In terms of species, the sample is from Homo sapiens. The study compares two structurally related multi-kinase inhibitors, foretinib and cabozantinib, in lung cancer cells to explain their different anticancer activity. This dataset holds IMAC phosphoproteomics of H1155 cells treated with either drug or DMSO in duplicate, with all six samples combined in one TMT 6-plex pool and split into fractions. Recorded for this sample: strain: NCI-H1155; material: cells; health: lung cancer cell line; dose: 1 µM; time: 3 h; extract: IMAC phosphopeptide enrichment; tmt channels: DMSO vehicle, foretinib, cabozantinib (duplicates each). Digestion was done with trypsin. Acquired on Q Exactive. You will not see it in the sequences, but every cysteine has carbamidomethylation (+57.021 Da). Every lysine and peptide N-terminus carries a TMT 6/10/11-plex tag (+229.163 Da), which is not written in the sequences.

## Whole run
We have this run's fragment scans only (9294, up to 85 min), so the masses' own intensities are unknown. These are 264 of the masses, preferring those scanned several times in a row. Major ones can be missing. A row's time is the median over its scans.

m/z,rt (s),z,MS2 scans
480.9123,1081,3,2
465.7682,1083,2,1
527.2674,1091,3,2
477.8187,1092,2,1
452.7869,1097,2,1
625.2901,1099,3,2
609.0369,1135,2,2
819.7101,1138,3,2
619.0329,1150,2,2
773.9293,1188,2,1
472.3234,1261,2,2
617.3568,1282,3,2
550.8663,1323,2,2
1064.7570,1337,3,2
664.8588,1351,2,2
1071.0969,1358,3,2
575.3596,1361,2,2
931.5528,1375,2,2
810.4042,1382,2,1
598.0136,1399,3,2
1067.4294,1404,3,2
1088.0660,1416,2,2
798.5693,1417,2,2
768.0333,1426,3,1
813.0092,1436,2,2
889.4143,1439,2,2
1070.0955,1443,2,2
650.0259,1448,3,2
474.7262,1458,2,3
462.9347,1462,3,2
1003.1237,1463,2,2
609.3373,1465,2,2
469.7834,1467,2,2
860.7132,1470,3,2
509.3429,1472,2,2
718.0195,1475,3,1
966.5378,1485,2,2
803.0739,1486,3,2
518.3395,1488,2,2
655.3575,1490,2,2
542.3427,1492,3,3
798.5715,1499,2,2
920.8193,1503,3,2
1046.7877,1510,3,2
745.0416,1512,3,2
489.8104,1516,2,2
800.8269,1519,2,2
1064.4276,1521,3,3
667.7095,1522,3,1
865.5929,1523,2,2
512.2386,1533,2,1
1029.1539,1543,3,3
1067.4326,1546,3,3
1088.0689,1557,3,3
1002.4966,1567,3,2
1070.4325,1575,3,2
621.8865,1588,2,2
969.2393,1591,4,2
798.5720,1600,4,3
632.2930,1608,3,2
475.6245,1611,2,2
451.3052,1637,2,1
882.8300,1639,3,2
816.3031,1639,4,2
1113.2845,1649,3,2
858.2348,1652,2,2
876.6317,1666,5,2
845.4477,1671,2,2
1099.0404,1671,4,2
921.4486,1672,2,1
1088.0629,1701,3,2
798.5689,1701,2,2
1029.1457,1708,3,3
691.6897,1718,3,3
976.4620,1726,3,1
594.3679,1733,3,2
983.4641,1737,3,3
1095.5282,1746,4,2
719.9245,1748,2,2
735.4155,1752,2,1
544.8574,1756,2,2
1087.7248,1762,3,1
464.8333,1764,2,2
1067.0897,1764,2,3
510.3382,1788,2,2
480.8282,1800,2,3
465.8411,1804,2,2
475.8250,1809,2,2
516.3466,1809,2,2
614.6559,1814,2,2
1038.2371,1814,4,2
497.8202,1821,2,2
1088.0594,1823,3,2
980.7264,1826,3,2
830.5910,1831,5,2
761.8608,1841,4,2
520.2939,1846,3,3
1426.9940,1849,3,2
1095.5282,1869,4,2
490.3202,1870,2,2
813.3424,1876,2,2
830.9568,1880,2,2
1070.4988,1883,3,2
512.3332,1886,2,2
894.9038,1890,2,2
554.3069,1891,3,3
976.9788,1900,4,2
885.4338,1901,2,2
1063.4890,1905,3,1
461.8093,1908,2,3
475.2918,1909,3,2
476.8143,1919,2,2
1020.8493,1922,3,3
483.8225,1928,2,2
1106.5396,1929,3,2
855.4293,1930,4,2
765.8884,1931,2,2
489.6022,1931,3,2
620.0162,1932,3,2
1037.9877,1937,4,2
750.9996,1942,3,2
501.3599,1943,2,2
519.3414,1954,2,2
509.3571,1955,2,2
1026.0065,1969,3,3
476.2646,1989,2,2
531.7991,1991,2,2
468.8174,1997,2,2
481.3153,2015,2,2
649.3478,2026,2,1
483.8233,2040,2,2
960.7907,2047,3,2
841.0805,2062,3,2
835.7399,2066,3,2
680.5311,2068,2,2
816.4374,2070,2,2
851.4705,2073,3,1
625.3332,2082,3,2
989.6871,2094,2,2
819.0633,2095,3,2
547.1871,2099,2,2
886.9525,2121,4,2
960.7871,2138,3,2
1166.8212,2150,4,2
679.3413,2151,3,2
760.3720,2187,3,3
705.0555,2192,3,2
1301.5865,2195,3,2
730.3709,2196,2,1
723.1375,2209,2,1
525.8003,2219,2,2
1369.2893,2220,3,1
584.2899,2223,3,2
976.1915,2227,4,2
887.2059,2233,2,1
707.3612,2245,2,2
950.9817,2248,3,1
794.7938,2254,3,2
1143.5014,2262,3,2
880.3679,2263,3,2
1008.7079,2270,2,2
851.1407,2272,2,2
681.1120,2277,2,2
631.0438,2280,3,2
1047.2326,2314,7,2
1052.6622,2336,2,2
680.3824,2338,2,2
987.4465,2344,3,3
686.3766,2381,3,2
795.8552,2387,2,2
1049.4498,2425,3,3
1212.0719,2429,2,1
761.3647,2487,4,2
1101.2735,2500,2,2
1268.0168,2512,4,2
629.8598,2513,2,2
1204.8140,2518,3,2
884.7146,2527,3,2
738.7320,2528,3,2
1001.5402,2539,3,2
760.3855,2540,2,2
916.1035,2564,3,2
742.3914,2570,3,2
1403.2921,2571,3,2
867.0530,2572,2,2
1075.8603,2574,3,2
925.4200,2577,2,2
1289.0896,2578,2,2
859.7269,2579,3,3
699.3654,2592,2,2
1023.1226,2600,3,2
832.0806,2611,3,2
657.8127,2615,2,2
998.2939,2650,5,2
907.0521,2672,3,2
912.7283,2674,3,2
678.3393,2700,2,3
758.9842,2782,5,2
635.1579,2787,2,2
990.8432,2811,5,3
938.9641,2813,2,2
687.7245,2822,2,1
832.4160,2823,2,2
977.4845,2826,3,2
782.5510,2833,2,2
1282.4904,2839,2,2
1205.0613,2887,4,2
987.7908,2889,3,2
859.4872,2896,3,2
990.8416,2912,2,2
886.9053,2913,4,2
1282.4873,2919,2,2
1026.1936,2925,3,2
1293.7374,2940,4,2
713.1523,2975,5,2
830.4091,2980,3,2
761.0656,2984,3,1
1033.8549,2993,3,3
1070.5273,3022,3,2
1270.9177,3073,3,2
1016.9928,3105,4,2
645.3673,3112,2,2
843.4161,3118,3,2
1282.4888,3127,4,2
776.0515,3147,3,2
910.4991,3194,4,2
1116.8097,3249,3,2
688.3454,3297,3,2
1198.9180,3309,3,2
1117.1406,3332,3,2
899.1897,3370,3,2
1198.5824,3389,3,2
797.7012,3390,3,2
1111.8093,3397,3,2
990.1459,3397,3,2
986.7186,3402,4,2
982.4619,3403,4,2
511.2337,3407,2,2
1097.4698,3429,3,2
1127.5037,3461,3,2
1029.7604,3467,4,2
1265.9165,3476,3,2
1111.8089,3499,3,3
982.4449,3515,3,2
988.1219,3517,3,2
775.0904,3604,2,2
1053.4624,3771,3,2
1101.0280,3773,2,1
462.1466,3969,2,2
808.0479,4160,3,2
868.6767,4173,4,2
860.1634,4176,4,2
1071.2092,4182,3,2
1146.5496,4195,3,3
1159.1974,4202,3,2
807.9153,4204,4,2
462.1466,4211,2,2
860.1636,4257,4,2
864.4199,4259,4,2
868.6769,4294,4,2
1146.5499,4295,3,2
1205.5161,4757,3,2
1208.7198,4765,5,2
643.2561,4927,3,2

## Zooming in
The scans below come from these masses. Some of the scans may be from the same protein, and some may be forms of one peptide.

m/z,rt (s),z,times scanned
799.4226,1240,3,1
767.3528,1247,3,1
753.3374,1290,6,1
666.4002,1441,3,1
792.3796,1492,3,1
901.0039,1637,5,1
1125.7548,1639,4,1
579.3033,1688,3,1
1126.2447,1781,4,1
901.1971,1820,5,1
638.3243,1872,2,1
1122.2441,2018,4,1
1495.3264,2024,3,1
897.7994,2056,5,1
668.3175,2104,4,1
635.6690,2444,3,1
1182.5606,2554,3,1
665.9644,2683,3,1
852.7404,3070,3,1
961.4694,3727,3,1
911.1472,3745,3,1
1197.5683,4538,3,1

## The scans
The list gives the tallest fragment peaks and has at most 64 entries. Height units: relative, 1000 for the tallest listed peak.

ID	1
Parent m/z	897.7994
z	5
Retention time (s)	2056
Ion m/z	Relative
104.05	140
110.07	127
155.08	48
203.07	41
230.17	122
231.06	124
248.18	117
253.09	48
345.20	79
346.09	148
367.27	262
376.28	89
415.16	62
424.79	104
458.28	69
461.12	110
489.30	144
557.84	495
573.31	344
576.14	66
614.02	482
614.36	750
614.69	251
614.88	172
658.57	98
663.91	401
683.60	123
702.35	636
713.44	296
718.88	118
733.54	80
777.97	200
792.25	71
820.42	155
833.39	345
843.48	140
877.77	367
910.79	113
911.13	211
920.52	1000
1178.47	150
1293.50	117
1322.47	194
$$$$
Peak labels: 376.28 -> y1, 733.54 -> y2, 367.27 -> y2^2, 424.79 -> y3^2, 489.30 -> y4^2, 557.84 -> y5^2, 663.91 -> y7^2, 713.44 -> y8^2, 777.97 -> y9^2, 843.48 -> y10^2, 920.52 -> y12^2, 614.02 -> y12^3, 820.42 -> y17^3, 877.77 -> y19^3, 910.79 -> y20^3, 345.20 -> b1, 458.28 -> b2, 573.31 -> b3, 702.35 -> b4, 833.39 -> b5, 1178.47 -> b8, 1293.50 -> b9, 1322.47 -> b21^2, 155.08 -> internal-PG, 203.07 -> internal-DD-CO, 231.06 -> internal-DD, 253.09 -> internal-DH, 346.09 -> internal-DDD, 415.16 -> internal-PGME, 461.12 -> internal-DDDD, 104.05 -> immonium M, 110.07 -> immonium H, 230.17 -> tag ion, 911.13 -> y20^3 M+1
Call: DLDEMDDDDDDDDVGDHDDDHPGMEVVLHEDKK isolated at M+2, 0.99
From: 116 kDa U5 small nuclear ribonucleoprotein component (EFTUD2, Q15029)

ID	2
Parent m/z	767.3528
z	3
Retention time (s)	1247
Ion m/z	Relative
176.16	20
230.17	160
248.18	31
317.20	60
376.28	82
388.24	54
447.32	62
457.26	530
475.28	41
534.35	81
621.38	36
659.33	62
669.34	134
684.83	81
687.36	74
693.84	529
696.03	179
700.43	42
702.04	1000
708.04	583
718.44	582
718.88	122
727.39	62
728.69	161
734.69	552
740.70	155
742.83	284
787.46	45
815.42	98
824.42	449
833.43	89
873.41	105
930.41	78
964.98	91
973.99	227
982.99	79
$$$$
Peak labels: 376.28 -> y1, 447.32 -> y2, 534.35 -> y3, 621.38 -> y4, 718.44 -> y5, 873.41 -> y13^2, 317.20 -> b1, 388.24 -> b2, 700.43 -> y5-H2O, 787.46 -> y6-H3PO4, 824.42 -> y13-H3PO4^2, 457.26 -> b3-H3PO4, 669.34 -> b5-H3PO4, 659.33 -> b10-H3PO4^2, 742.83 -> b11-H3PO4^2, 734.69 -> prec-H3PO4^3, 230.17 -> tag ion
Call: SAS[Phospho]PDYNRTNS[Phospho]PSSAK, 0.95
From: E3 ubiquitin-protein ligase TRIP12 (TRIP12, Q14669)

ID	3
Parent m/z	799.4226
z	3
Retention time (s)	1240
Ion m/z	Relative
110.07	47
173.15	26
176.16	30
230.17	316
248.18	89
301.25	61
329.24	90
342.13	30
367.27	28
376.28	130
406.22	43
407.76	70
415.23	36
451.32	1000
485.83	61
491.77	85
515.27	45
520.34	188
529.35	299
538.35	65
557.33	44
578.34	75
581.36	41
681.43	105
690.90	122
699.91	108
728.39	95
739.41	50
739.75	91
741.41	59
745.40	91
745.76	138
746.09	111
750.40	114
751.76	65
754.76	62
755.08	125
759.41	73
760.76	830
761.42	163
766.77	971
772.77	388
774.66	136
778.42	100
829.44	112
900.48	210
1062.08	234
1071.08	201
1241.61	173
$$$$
Peak labels: 376.28 -> y1, 367.27 -> y2^2, 451.32 -> y4^2, 578.34 -> y6^2, 329.24 -> b1, 557.33 -> b3, 728.39 -> b5, 829.44 -> b6, 900.48 -> b7, 1241.61 -> b10, 485.83 -> y5-H3PO4^2, 529.35 -> y6-H3PO4^2, 699.91 -> y9-H3PO4^2, 301.25 -> a1, 766.77 -> prec-H3PO4^3, 342.13 -> internal-PED, 230.17 -> tag ion
Call: VNNGNTAPEDSS[Phospho]PAKK, 0.98
From: Poly [ADP-ribose] polymerase 2 (PARP2, Q9UGN5)

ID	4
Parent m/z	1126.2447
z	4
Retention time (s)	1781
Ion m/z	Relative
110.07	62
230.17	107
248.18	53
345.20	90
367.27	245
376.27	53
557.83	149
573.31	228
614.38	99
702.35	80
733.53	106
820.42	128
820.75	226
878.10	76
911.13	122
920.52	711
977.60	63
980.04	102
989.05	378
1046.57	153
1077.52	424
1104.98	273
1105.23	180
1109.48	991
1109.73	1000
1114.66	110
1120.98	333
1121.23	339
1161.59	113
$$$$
Peak labels: 376.27 -> y1, 733.53 -> y2, 367.27 -> y2^2, 977.60 -> y4, 1114.66 -> y5, 557.83 -> y5^2, 614.38 -> y6^2, 920.52 -> y12^2, 989.05 -> y13^2, 1046.57 -> y14^2, 1161.59 -> y16^2, 820.42 -> y17^3, 345.20 -> b1, 573.31 -> b3, 702.35 -> b4, 980.04 -> y13-H2O^2, 1120.98 -> prec-H2O^4, 1121.23 -> prec-NH3^4, 110.07 -> immonium H, 230.17 -> tag ion, 820.75 -> y17^3 M+1
Call: DLDEM[Oxidation]DDDDDDDDVGDHDDDHPGMEVVLHEDKK isolated at M+3, 0.90
From: 116 kDa U5 small nuclear ribonucleoprotein component (EFTUD2, Q15029)

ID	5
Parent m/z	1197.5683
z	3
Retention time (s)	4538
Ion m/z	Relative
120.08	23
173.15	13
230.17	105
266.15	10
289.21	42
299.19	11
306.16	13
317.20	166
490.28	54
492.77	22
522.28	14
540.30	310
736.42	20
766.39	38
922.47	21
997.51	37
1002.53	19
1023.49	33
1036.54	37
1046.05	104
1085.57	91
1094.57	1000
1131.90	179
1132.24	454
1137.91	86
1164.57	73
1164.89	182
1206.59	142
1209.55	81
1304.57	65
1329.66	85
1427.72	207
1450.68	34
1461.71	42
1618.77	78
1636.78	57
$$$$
Peak labels: 306.16 -> y2, 490.28 -> y4, 766.39 -> y6, 1023.49 -> y8, 1209.55 -> y10, 1450.68 -> y12, 1636.78 -> y13, 997.51 -> y14^2, 1046.05 -> y15^2, 1094.57 -> y16^2, 1206.59 -> y18^2, 317.20 -> b1, 1618.77 -> y13-H2O, 1085.57 -> y16-H2O^2, 1329.66 -> y22-H3PO4^2, 1427.72 -> y24-H3PO4^2, 540.30 -> b4-H3PO4, 736.42 -> b6-H3PO4, 922.47 -> b8-H3PO4, 1304.57 -> b12-H3PO4, 289.21 -> a1, 1164.57 -> prec-H3PO4^3, 120.08 -> immonium F, 230.17 -> tag ion, 1164.89 -> prec-H3PO4^3 M+1
Call: SPGS[Phospho]PVGEGTGS[Phospho]PPKWQIGEQEFEALMR isolated at M+1, 0.90
From: Alpha-adducin (ADD1, P35611)

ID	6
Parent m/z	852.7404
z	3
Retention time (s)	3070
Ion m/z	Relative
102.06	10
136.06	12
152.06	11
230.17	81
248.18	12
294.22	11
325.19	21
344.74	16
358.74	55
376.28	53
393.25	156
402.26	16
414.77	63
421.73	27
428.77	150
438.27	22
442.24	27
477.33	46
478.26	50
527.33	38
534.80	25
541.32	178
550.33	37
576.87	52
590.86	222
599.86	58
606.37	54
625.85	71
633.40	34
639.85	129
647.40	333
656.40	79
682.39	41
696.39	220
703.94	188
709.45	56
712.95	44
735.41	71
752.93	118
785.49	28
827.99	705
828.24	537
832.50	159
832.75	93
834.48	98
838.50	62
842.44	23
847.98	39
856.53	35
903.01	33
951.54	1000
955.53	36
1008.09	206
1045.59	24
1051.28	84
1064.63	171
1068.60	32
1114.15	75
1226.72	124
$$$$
Peak labels: no assignments
Call: no confident match

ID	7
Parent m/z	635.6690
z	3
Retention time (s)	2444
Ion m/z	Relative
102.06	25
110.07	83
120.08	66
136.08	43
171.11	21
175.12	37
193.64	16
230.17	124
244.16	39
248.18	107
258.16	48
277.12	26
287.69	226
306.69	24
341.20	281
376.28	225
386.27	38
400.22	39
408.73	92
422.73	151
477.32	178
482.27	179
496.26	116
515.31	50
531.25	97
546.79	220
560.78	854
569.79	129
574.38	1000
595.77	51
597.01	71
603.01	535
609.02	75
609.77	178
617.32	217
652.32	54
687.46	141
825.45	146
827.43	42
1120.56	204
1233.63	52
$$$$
Peak labels: 376.28 -> y1, 477.32 -> y2, 574.38 -> y3, 287.69 -> y3^2, 687.46 -> y4, 386.27 -> b1, 193.64 -> b1^2, 515.31 -> b2, 258.16 -> b2^2, 306.69 -> b3^2, 609.77 -> b7^2, 341.20 -> b4-H3PO4^2, 422.73 -> b5-H3PO4^2, 496.26 -> b6-H3PO4^2, 1120.56 -> b7-H3PO4, 560.78 -> b7-H3PO4^2, 1233.63 -> b8-H3PO4, 617.32 -> b8-H3PO4^2, 603.01 -> prec-H3PO4^3, 277.12 -> internal-FE, 102.06 -> immonium E, 120.08 -> immonium F, 136.08 -> immonium Y, 230.17 -> tag ion
Call: REPS[Phospho]YFEIPTK, 0.99
From: Centrosomal protein of 170 kDa (CEP170, Q5SW79) (or a close relative)

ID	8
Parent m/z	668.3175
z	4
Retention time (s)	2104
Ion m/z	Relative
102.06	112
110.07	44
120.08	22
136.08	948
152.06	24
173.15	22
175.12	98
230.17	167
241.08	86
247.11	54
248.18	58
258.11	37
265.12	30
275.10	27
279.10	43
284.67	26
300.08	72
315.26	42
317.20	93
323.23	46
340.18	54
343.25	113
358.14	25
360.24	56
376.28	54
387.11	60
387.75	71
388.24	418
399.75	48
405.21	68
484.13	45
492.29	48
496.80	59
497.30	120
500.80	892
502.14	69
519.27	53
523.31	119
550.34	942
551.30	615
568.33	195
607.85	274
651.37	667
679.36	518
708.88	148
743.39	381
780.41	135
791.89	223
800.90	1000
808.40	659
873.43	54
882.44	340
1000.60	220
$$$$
Peak labels: 175.12 -> y1, 323.23 -> y3^2, 387.75 -> y4^2, 1000.60 -> y6, 500.80 -> y6^2, 550.34 -> y7^2, 607.85 -> y8^2, 651.37 -> y9^2, 708.88 -> y10^2, 317.20 -> b1, 388.24 -> b2, 551.30 -> b3, 679.36 -> b4, 808.40 -> b5, 492.29 -> y6-NH3^2, 743.39 -> y11-H3PO4^2, 800.90 -> y12-H3PO4^2, 882.44 -> y13-H3PO4^2, 360.24 -> a2, 523.31 -> a3, 780.41 -> a5, 258.11 -> internal-QE, 279.10 -> internal-YD, 102.06 -> immonium E, 136.08 -> immonium Y, 230.17 -> tag ion
Call: SAYQEYDS[Phospho]DSDVPEELKR isolated at M+1, 0.98
From: Syndetin (VPS50, Q96JG6)

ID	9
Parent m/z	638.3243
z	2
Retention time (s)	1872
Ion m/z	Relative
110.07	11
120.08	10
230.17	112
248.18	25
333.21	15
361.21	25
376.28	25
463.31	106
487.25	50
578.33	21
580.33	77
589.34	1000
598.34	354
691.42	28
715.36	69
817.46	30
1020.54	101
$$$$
Peak labels: 376.28 -> y1, 463.31 -> y2, 578.33 -> y3, 691.42 -> y4, 361.21 -> b1, 817.46 -> y6-H3PO4, 487.25 -> b3-H3PO4, 715.36 -> b5-H3PO4, 333.21 -> a1, 589.34 -> prec-H3PO4^2, 230.17 -> tag ion
Call: MGS[Phospho]LDSK, 0.99
From: Nuclear receptor coactivator 2 (NCOA2, Q15596)

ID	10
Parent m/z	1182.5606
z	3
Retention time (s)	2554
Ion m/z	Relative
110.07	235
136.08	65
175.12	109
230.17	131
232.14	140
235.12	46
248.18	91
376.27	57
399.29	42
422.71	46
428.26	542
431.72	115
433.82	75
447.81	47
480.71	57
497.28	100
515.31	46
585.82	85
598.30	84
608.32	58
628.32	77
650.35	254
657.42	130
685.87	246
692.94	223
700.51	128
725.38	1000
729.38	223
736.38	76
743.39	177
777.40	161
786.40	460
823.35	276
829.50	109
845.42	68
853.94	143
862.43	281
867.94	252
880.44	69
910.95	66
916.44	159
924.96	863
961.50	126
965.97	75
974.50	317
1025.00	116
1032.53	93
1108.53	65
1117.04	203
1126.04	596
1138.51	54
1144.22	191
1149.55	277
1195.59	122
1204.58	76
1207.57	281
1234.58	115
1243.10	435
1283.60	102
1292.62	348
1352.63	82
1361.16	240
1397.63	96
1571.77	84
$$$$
Peak labels: 175.12 -> y1, 232.14 -> y2, 428.26 -> y4, 823.35 -> y7, 480.71 -> y8^2, 515.31 -> b2, 585.82 -> b8^2, 650.35 -> b9^2, 685.87 -> b10^2, 729.38 -> b11^2, 786.40 -> b12^2, 867.94 -> b13^2, 924.96 -> b14^2, 974.50 -> b15^2, 1126.04 -> b18^2, 1207.57 -> b19^2, 1243.10 -> b20^2, 1292.62 -> b21^2, 1361.16 -> b22^2, 497.28 -> y5-H3PO4, 628.32 -> y6-H3PO4, 725.38 -> y7-H3PO4, 862.43 -> y8-H3PO4, 431.72 -> y8-H3PO4^2, 961.50 -> y9-H3PO4, 1032.53 -> y10-H3PO4, 1195.59 -> y11-H3PO4, 598.30 -> y11-H3PO4^2, 1138.51 -> y21-H3PO4^2, 777.40 -> b12-H2O^2, 916.44 -> b14-NH3^2, 965.97 -> b15-NH3^2, 1117.04 -> b18-H2O^2, 1234.58 -> b20-NH3^2, 235.12 -> internal-HP, 110.07 -> immonium H, 136.08 -> immonium Y, 230.17 -> tag ion
Call: ERPISMINEASNYNVTSDYAVHPMS[Phospho]PVGR isolated at M+2, 0.99
From: Pleckstrin homology domain-containing family A member 5 (PLEKHA5, Q9HAU0)

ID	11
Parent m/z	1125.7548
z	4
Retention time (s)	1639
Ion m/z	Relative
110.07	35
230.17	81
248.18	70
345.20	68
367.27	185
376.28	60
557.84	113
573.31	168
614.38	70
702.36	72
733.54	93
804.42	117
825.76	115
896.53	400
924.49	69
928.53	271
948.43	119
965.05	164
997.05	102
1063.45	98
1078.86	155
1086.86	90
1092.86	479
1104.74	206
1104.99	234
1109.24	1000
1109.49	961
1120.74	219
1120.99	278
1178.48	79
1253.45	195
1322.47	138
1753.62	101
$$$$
Peak labels: 376.28 -> y1, 733.54 -> y2, 367.27 -> y2^2, 557.84 -> y5^2, 614.38 -> y6^2, 928.53 -> y12^2, 997.05 -> y13^2, 825.76 -> y17^3, 345.20 -> b1, 573.31 -> b3, 702.36 -> b4, 948.43 -> b6, 1063.45 -> b7, 1178.48 -> b8, 1753.62 -> b13, 1322.47 -> b21^2, 896.53 -> y12-CH4SO^2, 965.05 -> y13-CH4SO^2, 1120.99 -> prec-H2O^4, 110.07 -> immonium H, 230.17 -> tag ion
Call: DLDEMDDDDDDDDVGDHDDDHPGM[Oxidation]EVVLHEDKK isolated at M+1, 0.90
From: 116 kDa U5 small nuclear ribonucleoprotein component (EFTUD2, Q15029)

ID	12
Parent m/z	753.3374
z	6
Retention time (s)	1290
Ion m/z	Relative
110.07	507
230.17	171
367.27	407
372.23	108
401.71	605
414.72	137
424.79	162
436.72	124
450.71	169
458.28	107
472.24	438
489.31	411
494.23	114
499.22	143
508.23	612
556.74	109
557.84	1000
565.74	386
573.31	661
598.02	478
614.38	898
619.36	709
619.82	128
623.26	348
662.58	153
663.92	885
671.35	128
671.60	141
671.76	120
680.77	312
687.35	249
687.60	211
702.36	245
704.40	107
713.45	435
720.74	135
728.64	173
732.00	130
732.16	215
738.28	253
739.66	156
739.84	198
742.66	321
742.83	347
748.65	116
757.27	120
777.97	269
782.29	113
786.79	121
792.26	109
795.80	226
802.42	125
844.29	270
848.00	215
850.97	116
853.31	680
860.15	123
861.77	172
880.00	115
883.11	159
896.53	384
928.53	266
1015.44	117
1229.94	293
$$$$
Peak labels: 367.27 -> y2^2, 424.79 -> y3^2, 489.31 -> y4^2, 557.84 -> y5^2, 372.23 -> y5^3, 614.38 -> y6^2, 663.92 -> y7^2, 713.45 -> y8^2, 777.97 -> y9^2, 880.00 -> y11^2, 928.53 -> y12^2, 619.36 -> y12^3, 883.11 -> y19^3, 458.28 -> b2, 573.31 -> b3, 702.36 -> b4, 848.00 -> y11-CH4SO^2, 896.53 -> y12-CH4SO^2, 1015.44 -> b7-CH4SO, 110.07 -> immonium H, 230.17 -> tag ion
Call: DLDEM[Oxidation]DDDDDDDDVGDHDDDHPGM[Oxidation]EVVLHEDKK, 0.85; none of these, 0.15
From: 116 kDa U5 small nuclear ribonucleoprotein component (EFTUD2, Q15029)

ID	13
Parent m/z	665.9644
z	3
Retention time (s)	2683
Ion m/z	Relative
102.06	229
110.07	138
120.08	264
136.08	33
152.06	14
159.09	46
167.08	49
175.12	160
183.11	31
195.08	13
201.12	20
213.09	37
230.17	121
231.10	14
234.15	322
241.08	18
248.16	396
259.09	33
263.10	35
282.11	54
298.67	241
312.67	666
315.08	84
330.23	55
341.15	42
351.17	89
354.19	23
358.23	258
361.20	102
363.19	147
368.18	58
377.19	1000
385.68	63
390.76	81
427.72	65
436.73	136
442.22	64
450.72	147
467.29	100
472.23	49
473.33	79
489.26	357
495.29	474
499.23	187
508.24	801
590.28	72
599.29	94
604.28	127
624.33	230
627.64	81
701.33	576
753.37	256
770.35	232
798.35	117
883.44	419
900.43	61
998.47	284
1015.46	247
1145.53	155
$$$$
Peak labels: 175.12 -> y1, 361.20 -> y2, 489.26 -> y3, 604.28 -> y4, 701.33 -> y5, 351.17 -> y5^2, 358.23 -> b1, 495.29 -> b2, 624.33 -> b3, 312.67 -> b3^2, 753.37 -> b4, 377.19 -> b4^2, 900.43 -> b5, 450.72 -> b5^2, 1015.46 -> b6, 508.24 -> b6^2, 472.23 -> y3-NH3, 770.35 -> y6-H3PO4, 385.68 -> y6-H3PO4^2, 883.44 -> y7-H3PO4, 442.22 -> y7-H3PO4^2, 998.47 -> y8-H3PO4, 1145.53 -> y9-H3PO4, 368.18 -> b4-H2O^2, 499.23 -> b6-H2O^2, 599.29 -> b8-H3PO4^2, 330.23 -> a1, 467.29 -> a2, 213.09 -> internal-PD, 231.10 -> internal-EE-CO, 241.08 -> internal-EE-H2O, 259.09 -> internal-EE, 263.10 -> internal-FD, 341.15 -> internal-PDQ, 102.06 -> immonium E, 110.07 -> immonium H, 120.08 -> immonium F, 159.09 -> immonium W, 230.17 -> tag ion
Call: QHEEFDLS[Phospho]PDQWR, 0.99
From: Telomerase-binding protein EST1A (SMG6, Q86US8)

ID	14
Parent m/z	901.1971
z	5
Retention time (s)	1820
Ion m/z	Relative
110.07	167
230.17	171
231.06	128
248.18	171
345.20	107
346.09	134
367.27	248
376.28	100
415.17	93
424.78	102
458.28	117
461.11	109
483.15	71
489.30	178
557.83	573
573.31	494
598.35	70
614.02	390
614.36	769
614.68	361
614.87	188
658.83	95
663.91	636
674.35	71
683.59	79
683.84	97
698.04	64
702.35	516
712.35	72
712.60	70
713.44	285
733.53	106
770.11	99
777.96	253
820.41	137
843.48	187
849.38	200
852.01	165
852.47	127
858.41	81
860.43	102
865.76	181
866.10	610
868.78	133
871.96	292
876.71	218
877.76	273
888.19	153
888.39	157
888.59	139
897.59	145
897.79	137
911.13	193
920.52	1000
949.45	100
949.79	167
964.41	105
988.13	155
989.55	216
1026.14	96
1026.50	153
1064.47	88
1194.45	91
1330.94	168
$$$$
Peak labels: 376.28 -> y1, 733.53 -> y2, 367.27 -> y2^2, 424.78 -> y3^2, 489.30 -> y4^2, 557.83 -> y5^2, 663.91 -> y7^2, 713.44 -> y8^2, 777.96 -> y9^2, 843.48 -> y10^2, 920.52 -> y12^2, 614.02 -> y12^3, 698.04 -> y14^3, 820.41 -> y17^3, 877.76 -> y19^3, 345.20 -> b1, 458.28 -> b2, 573.31 -> b3, 702.35 -> b4, 849.38 -> b5, 964.41 -> b6, 674.35 -> a4, 231.06 -> internal-DD, 346.09 -> internal-DDD, 415.17 -> internal-PGME, 461.11 -> internal-DDDD, 483.15 -> internal-DHDD, 110.07 -> immonium H, 230.17 -> tag ion
Call: DLDEM[Oxidation]DDDDDDDDVGDHDDDHPGMEVVLHEDKK isolated at M+3, 0.99
From: 116 kDa U5 small nuclear ribonucleoprotein component (EFTUD2, Q15029)

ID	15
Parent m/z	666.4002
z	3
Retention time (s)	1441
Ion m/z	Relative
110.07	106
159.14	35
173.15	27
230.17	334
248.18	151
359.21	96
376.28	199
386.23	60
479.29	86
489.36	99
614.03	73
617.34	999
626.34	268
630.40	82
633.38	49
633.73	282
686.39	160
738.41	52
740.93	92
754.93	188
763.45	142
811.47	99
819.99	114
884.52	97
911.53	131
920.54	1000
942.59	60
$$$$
Peak labels: 376.28 -> y1, 489.36 -> y2, 630.40 -> y6^2, 763.45 -> y8^2, 819.99 -> y9^2, 359.21 -> b1, 738.41 -> b4, 686.39 -> b7^2, 754.93 -> b8^2, 811.47 -> b9^2, 884.52 -> y5-H2O, 110.07 -> immonium H, 230.17 -> tag ion
Call: ELHEKFEHLK, 0.99
From: Septin-8 (SEPTIN8, Q92599)

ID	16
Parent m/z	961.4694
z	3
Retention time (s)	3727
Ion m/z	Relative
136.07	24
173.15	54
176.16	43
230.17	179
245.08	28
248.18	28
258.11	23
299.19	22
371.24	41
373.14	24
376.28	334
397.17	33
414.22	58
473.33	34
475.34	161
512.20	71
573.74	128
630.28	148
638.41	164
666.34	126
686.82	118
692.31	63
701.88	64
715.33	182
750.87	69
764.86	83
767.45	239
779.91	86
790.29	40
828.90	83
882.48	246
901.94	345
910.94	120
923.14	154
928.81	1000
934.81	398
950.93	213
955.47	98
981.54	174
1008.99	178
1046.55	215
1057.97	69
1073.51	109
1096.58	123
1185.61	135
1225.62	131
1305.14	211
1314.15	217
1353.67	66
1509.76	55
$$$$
Peak labels: 376.28 -> y1, 475.34 -> y2, 638.41 -> y3, 767.45 -> y4, 882.48 -> y5, 981.54 -> y6, 1096.58 -> y7, 1225.62 -> y8, 1353.67 -> y9, 1509.76 -> y11, 1046.55 -> y16^2, 1185.61 -> y18^2, 397.17 -> b1, 512.20 -> b2, 790.29 -> b4, 573.74 -> b7^2, 630.28 -> b8^2, 686.82 -> b9^2, 715.33 -> b10^2, 764.86 -> b11^2, 828.90 -> b12^2, 950.93 -> b14^2, 1057.97 -> b16^2, 414.22 -> b2-H3PO4, 692.31 -> b4-H3PO4, 666.34 -> b10-H3PO4^2, 779.91 -> b12-H3PO4^2, 901.94 -> b14-H3PO4^2, 1008.99 -> b16-H3PO4^2, 1073.51 -> b17-H3PO4^2, 955.47 -> prec-NH3^3, 245.08 -> internal-ED, 258.11 -> internal-QE, 373.14 -> internal-QED, 136.07 -> immonium Y, 230.17 -> tag ion
Call: S[Phospho]DYDREALLGVQEDVDEYVK isolated at M+1, 0.99
From: Reticulocalbin-2 (RCN2, Q14257)

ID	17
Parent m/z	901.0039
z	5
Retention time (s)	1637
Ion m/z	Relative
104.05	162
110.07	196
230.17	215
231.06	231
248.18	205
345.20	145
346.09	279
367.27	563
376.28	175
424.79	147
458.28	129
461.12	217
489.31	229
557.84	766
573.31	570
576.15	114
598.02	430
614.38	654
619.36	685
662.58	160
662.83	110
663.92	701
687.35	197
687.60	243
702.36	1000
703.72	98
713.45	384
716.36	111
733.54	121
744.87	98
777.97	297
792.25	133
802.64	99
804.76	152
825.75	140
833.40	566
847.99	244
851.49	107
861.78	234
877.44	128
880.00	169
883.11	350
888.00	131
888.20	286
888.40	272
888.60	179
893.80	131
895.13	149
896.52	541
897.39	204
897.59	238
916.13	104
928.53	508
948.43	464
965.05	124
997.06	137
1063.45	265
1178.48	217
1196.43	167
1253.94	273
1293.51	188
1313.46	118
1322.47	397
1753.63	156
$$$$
Peak labels: 376.28 -> y1, 733.54 -> y2, 367.27 -> y2^2, 424.79 -> y3^2, 489.31 -> y4^2, 557.84 -> y5^2, 614.38 -> y6^2, 663.92 -> y7^2, 713.45 -> y8^2, 777.97 -> y9^2, 851.49 -> y10^2, 880.00 -> y11^2, 928.53 -> y12^2, 619.36 -> y12^3, 997.06 -> y13^2, 825.75 -> y17^3, 883.11 -> y19^3, 916.13 -> y20^3, 345.20 -> b1, 458.28 -> b2, 573.31 -> b3, 702.36 -> b4, 833.40 -> b5, 948.43 -> b6, 1063.45 -> b7, 1178.48 -> b8, 1293.51 -> b9, 1753.63 -> b13, 1196.43 -> b19^2, 1253.94 -> b20^2, 1322.47 -> b21^2, 896.52 -> y12-CH4SO^2, 965.05 -> y13-CH4SO^2, 1313.46 -> b21-H2O^2, 231.06 -> internal-DD, 346.09 -> internal-DDD, 461.12 -> internal-DDDD, 104.05 -> immonium M, 110.07 -> immonium H, 230.17 -> tag ion
Call: DLDEMDDDDDDDDVGDHDDDHPGM[Oxidation]EVVLHEDKK isolated at M+2, 0.90
From: 116 kDa U5 small nuclear ribonucleoprotein component (EFTUD2, Q15029)

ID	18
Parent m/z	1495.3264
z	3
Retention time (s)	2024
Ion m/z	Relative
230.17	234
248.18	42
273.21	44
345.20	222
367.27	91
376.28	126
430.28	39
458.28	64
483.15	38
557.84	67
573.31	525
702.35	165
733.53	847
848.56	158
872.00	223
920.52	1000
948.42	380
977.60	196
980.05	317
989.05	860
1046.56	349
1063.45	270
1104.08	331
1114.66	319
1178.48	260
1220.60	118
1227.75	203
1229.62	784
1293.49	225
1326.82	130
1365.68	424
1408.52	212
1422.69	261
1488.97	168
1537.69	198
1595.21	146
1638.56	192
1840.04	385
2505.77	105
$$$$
Peak labels: 376.28 -> y1, 733.53 -> y2, 367.27 -> y2^2, 848.56 -> y3, 977.60 -> y4, 1114.66 -> y5, 557.84 -> y5^2, 1227.75 -> y6, 1326.82 -> y7, 872.00 -> y11^2, 1840.04 -> y12, 920.52 -> y12^2, 989.05 -> y13^2, 1046.56 -> y14^2, 1104.08 -> y15^2, 1365.68 -> y20^2, 345.20 -> b1, 458.28 -> b2, 573.31 -> b3, 702.35 -> b4, 948.42 -> b6, 1063.45 -> b7, 1178.48 -> b8, 1293.49 -> b9, 1408.52 -> b10, 1638.56 -> b12, 980.05 -> y13-H2O^2, 430.28 -> a2, 1488.97 -> prec-H2O^3, 483.15 -> internal-DHDD, 230.17 -> tag ion
Call: DLDEMDDDDDDDDVGDHDDDHPGMEVVLHEDKK isolated at M+1, 0.99
From: 116 kDa U5 small nuclear ribonucleoprotein component (EFTUD2, Q15029)

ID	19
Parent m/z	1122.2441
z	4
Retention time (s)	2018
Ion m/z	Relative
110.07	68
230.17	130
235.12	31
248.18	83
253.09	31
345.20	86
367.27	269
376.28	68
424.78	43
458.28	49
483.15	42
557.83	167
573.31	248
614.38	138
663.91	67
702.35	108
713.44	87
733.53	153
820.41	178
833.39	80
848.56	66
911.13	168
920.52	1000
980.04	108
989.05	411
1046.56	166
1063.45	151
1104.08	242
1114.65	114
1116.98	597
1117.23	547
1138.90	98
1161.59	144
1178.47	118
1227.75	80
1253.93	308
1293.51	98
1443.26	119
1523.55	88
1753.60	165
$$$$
Peak labels: 376.28 -> y1, 733.53 -> y2, 367.27 -> y2^2, 848.56 -> y3, 424.78 -> y3^2, 1114.65 -> y5, 557.83 -> y5^2, 1227.75 -> y6, 614.38 -> y6^2, 663.91 -> y7^2, 713.44 -> y8^2, 920.52 -> y12^2, 989.05 -> y13^2, 1046.56 -> y14^2, 1104.08 -> y15^2, 1161.59 -> y16^2, 820.41 -> y17^3, 345.20 -> b1, 458.28 -> b2, 573.31 -> b3, 702.35 -> b4, 833.39 -> b5, 1063.45 -> b7, 1178.47 -> b8, 1293.51 -> b9, 1523.55 -> b11, 1753.60 -> b13, 1138.90 -> b18^2, 1253.93 -> b20^2, 980.04 -> y13-H2O^2, 1117.23 -> prec-NH3^4, 235.12 -> internal-HP, 253.09 -> internal-DH, 483.15 -> internal-DHDD, 110.07 -> immonium H, 230.17 -> tag ion
Call: DLDEMDDDDDDDDVGDHDDDHPGMEVVLHEDKK isolated at M+3, 0.99
From: 116 kDa U5 small nuclear ribonucleoprotein component (EFTUD2, Q15029)

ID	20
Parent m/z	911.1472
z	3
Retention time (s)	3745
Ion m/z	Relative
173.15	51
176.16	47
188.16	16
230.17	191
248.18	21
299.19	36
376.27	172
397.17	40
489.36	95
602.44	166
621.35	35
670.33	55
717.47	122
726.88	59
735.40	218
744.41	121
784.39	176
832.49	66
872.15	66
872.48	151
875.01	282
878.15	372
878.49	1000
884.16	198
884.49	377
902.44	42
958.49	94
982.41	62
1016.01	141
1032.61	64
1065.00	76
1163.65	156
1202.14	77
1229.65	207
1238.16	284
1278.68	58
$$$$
Peak labels: 376.27 -> y1, 489.36 -> y2, 602.44 -> y3, 717.47 -> y4, 832.49 -> y5, 1032.61 -> y7, 1163.65 -> y8, 1278.68 -> y9, 875.01 -> y11^2, 397.17 -> b1, 982.41 -> b6, 670.33 -> b7^2, 726.88 -> b8^2, 784.39 -> b9^2, 1065.00 -> b14^2, 621.35 -> b7-H3PO4^2, 735.40 -> b9-H3PO4^2, 958.49 -> b13-H3PO4^2, 1016.01 -> b14-H3PO4^2, 878.15 -> prec-H3PO4^3, 230.17 -> tag ion, 878.49 -> prec-H3PO4^3 M+1
Call: S[Phospho]NENLDKIDMSLDDIIK isolated at M+1, 0.99
From: UAP56-interacting factor (FYTTD1, Q96QD9)

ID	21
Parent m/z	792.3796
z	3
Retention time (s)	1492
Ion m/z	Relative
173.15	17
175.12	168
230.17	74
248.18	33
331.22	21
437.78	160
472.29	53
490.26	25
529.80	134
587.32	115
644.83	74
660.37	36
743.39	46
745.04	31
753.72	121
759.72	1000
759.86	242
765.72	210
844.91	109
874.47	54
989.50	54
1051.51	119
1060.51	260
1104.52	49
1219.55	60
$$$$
Peak labels: 175.12 -> y1, 490.26 -> y4, 660.37 -> y6, 874.47 -> y8, 989.50 -> y9, 1104.52 -> y10, 1219.55 -> y11, 331.22 -> b1, 437.78 -> b4^2, 472.29 -> b5-H3PO4^2, 529.80 -> b6-H3PO4^2, 587.32 -> b7-H3PO4^2, 644.83 -> b8-H3PO4^2, 759.86 -> b10-H3PO4^2, 844.91 -> b12-H3PO4^2, 759.72 -> prec-H3PO4^3, 230.17 -> tag ion
Call: TAKDS[Phospho]DDDDDVAVTVDR, 0.99
From: Syntaxin-1A (STX1A, Q16623)

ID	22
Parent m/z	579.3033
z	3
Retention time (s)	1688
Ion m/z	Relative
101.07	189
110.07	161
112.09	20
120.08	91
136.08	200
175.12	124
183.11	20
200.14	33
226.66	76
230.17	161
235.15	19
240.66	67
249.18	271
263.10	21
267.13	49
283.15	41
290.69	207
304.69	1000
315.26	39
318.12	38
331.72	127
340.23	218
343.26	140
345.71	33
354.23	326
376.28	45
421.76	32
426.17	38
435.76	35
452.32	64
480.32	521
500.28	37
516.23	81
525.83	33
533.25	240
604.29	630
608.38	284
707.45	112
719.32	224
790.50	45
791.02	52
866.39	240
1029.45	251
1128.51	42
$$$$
Peak labels: 175.12 -> y1, 533.25 -> y4, 267.13 -> y4^2, 604.29 -> y5, 719.32 -> y6, 866.39 -> y7, 1029.45 -> y8, 1128.51 -> y9, 343.26 -> b1, 480.32 -> b2, 240.66 -> b2^2, 608.38 -> b3, 304.69 -> b3^2, 707.45 -> b4, 354.23 -> b4^2, 435.76 -> b5^2, 318.12 -> y2-NH3, 516.23 -> y4-NH3, 345.71 -> b4-NH3^2, 500.28 -> b6-H2O^2, 315.26 -> a1, 452.32 -> a2, 263.10 -> internal-FD, 426.17 -> internal-YFD, 101.07 -> immonium Q, 110.07 -> immonium H, 112.09 -> immonium R-NH3, 120.08 -> immonium F, 136.08 -> immonium Y, 230.17 -> tag ion
Call: LHQVYFDAPTCR, 0.99
From: Synaptophysin (SYP, P08247)

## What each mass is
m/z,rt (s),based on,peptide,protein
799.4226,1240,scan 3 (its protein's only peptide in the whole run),VNNGNTAPEDSS[Phospho]PAKK,PARP2 (rests on one peptide)
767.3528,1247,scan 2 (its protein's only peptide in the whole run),SAS[Phospho]PDYNRTNS[Phospho]PSSAK,TRIP12 (rests on one peptide)
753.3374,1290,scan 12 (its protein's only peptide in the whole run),DLDEM[Oxidation]DDDDDDDDVGDHDDDHPGM[Oxidation]EVVLHEDKK,EFTUD2 (rests on one peptide)
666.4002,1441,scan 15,ELHEKFEHLK,SEPTIN8
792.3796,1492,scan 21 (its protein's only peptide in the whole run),TAKDS[Phospho]DDDDDVAVTVDR,STX1A (rests on one peptide)
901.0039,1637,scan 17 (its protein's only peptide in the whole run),DLDEMDDDDDDDDVGDHDDDHPGM[Oxidation]EVVLHEDKK isolated at M+2,EFTUD2 (rests on one peptide)
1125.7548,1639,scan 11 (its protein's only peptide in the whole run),DLDEMDDDDDDDDVGDHDDDHPGM[Oxidation]EVVLHEDKK isolated at M+1,EFTUD2 (rests on one peptide)
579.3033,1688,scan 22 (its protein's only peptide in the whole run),LHQVYFDAPTCR,SYP (rests on one peptide)
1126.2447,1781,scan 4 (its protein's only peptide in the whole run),DLDEM[Oxidation]DDDDDDDDVGDHDDDHPGMEVVLHEDKK isolated at M+3,EFTUD2 (rests on one peptide)
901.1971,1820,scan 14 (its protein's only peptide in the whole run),DLDEM[Oxidation]DDDDDDDDVGDHDDDHPGMEVVLHEDKK isolated at M+3,EFTUD2 (rests on one peptide)
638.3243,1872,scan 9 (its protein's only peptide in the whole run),MGS[Phospho]LDSK,NCOA2 (rests on one peptide)
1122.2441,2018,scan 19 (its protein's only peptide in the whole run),DLDEMDDDDDDDDVGDHDDDHPGMEVVLHEDKK isolated at M+3,EFTUD2 (rests on one peptide)
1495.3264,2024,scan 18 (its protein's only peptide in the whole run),DLDEMDDDDDDDDVGDHDDDHPGMEVVLHEDKK isolated at M+1,EFTUD2 (rests on one peptide)
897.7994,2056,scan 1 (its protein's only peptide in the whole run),DLDEMDDDDDDDDVGDHDDDHPGMEVVLHEDKK isolated at M+2,EFTUD2 (rests on one peptide)
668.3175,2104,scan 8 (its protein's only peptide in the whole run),SAYQEYDS[Phospho]DSDVPEELKR isolated at M+1,VPS50 (rests on one peptide)
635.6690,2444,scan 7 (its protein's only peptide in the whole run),REPS[Phospho]YFEIPTK,CEP170 (or a close relative) (rests on one peptide)
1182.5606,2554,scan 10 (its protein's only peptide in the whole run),ERPISMINEASNYNVTSDYAVHPMS[Phospho]PVGR isolated at M+2,PLEKHA5 (rests on one peptide)
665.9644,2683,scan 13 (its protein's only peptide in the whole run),QHEEFDLS[Phospho]PDQWR,SMG6 (rests on one peptide)
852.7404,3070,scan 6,unknown,-
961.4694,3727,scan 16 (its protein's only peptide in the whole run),S[Phospho]DYDREALLGVQEDVDEYVK isolated at M+1,RCN2 (rests on one peptide)
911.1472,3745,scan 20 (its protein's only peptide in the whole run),S[Phospho]NENLDKIDMSLDDIIK isolated at M+1,FYTTD1 (rests on one peptide)
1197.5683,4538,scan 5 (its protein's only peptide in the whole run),SPGS[Phospho]PVGEGTGS[Phospho]PPKWQIGEQEFEALMR isolated at M+1,ADD1 (rests on one peptide)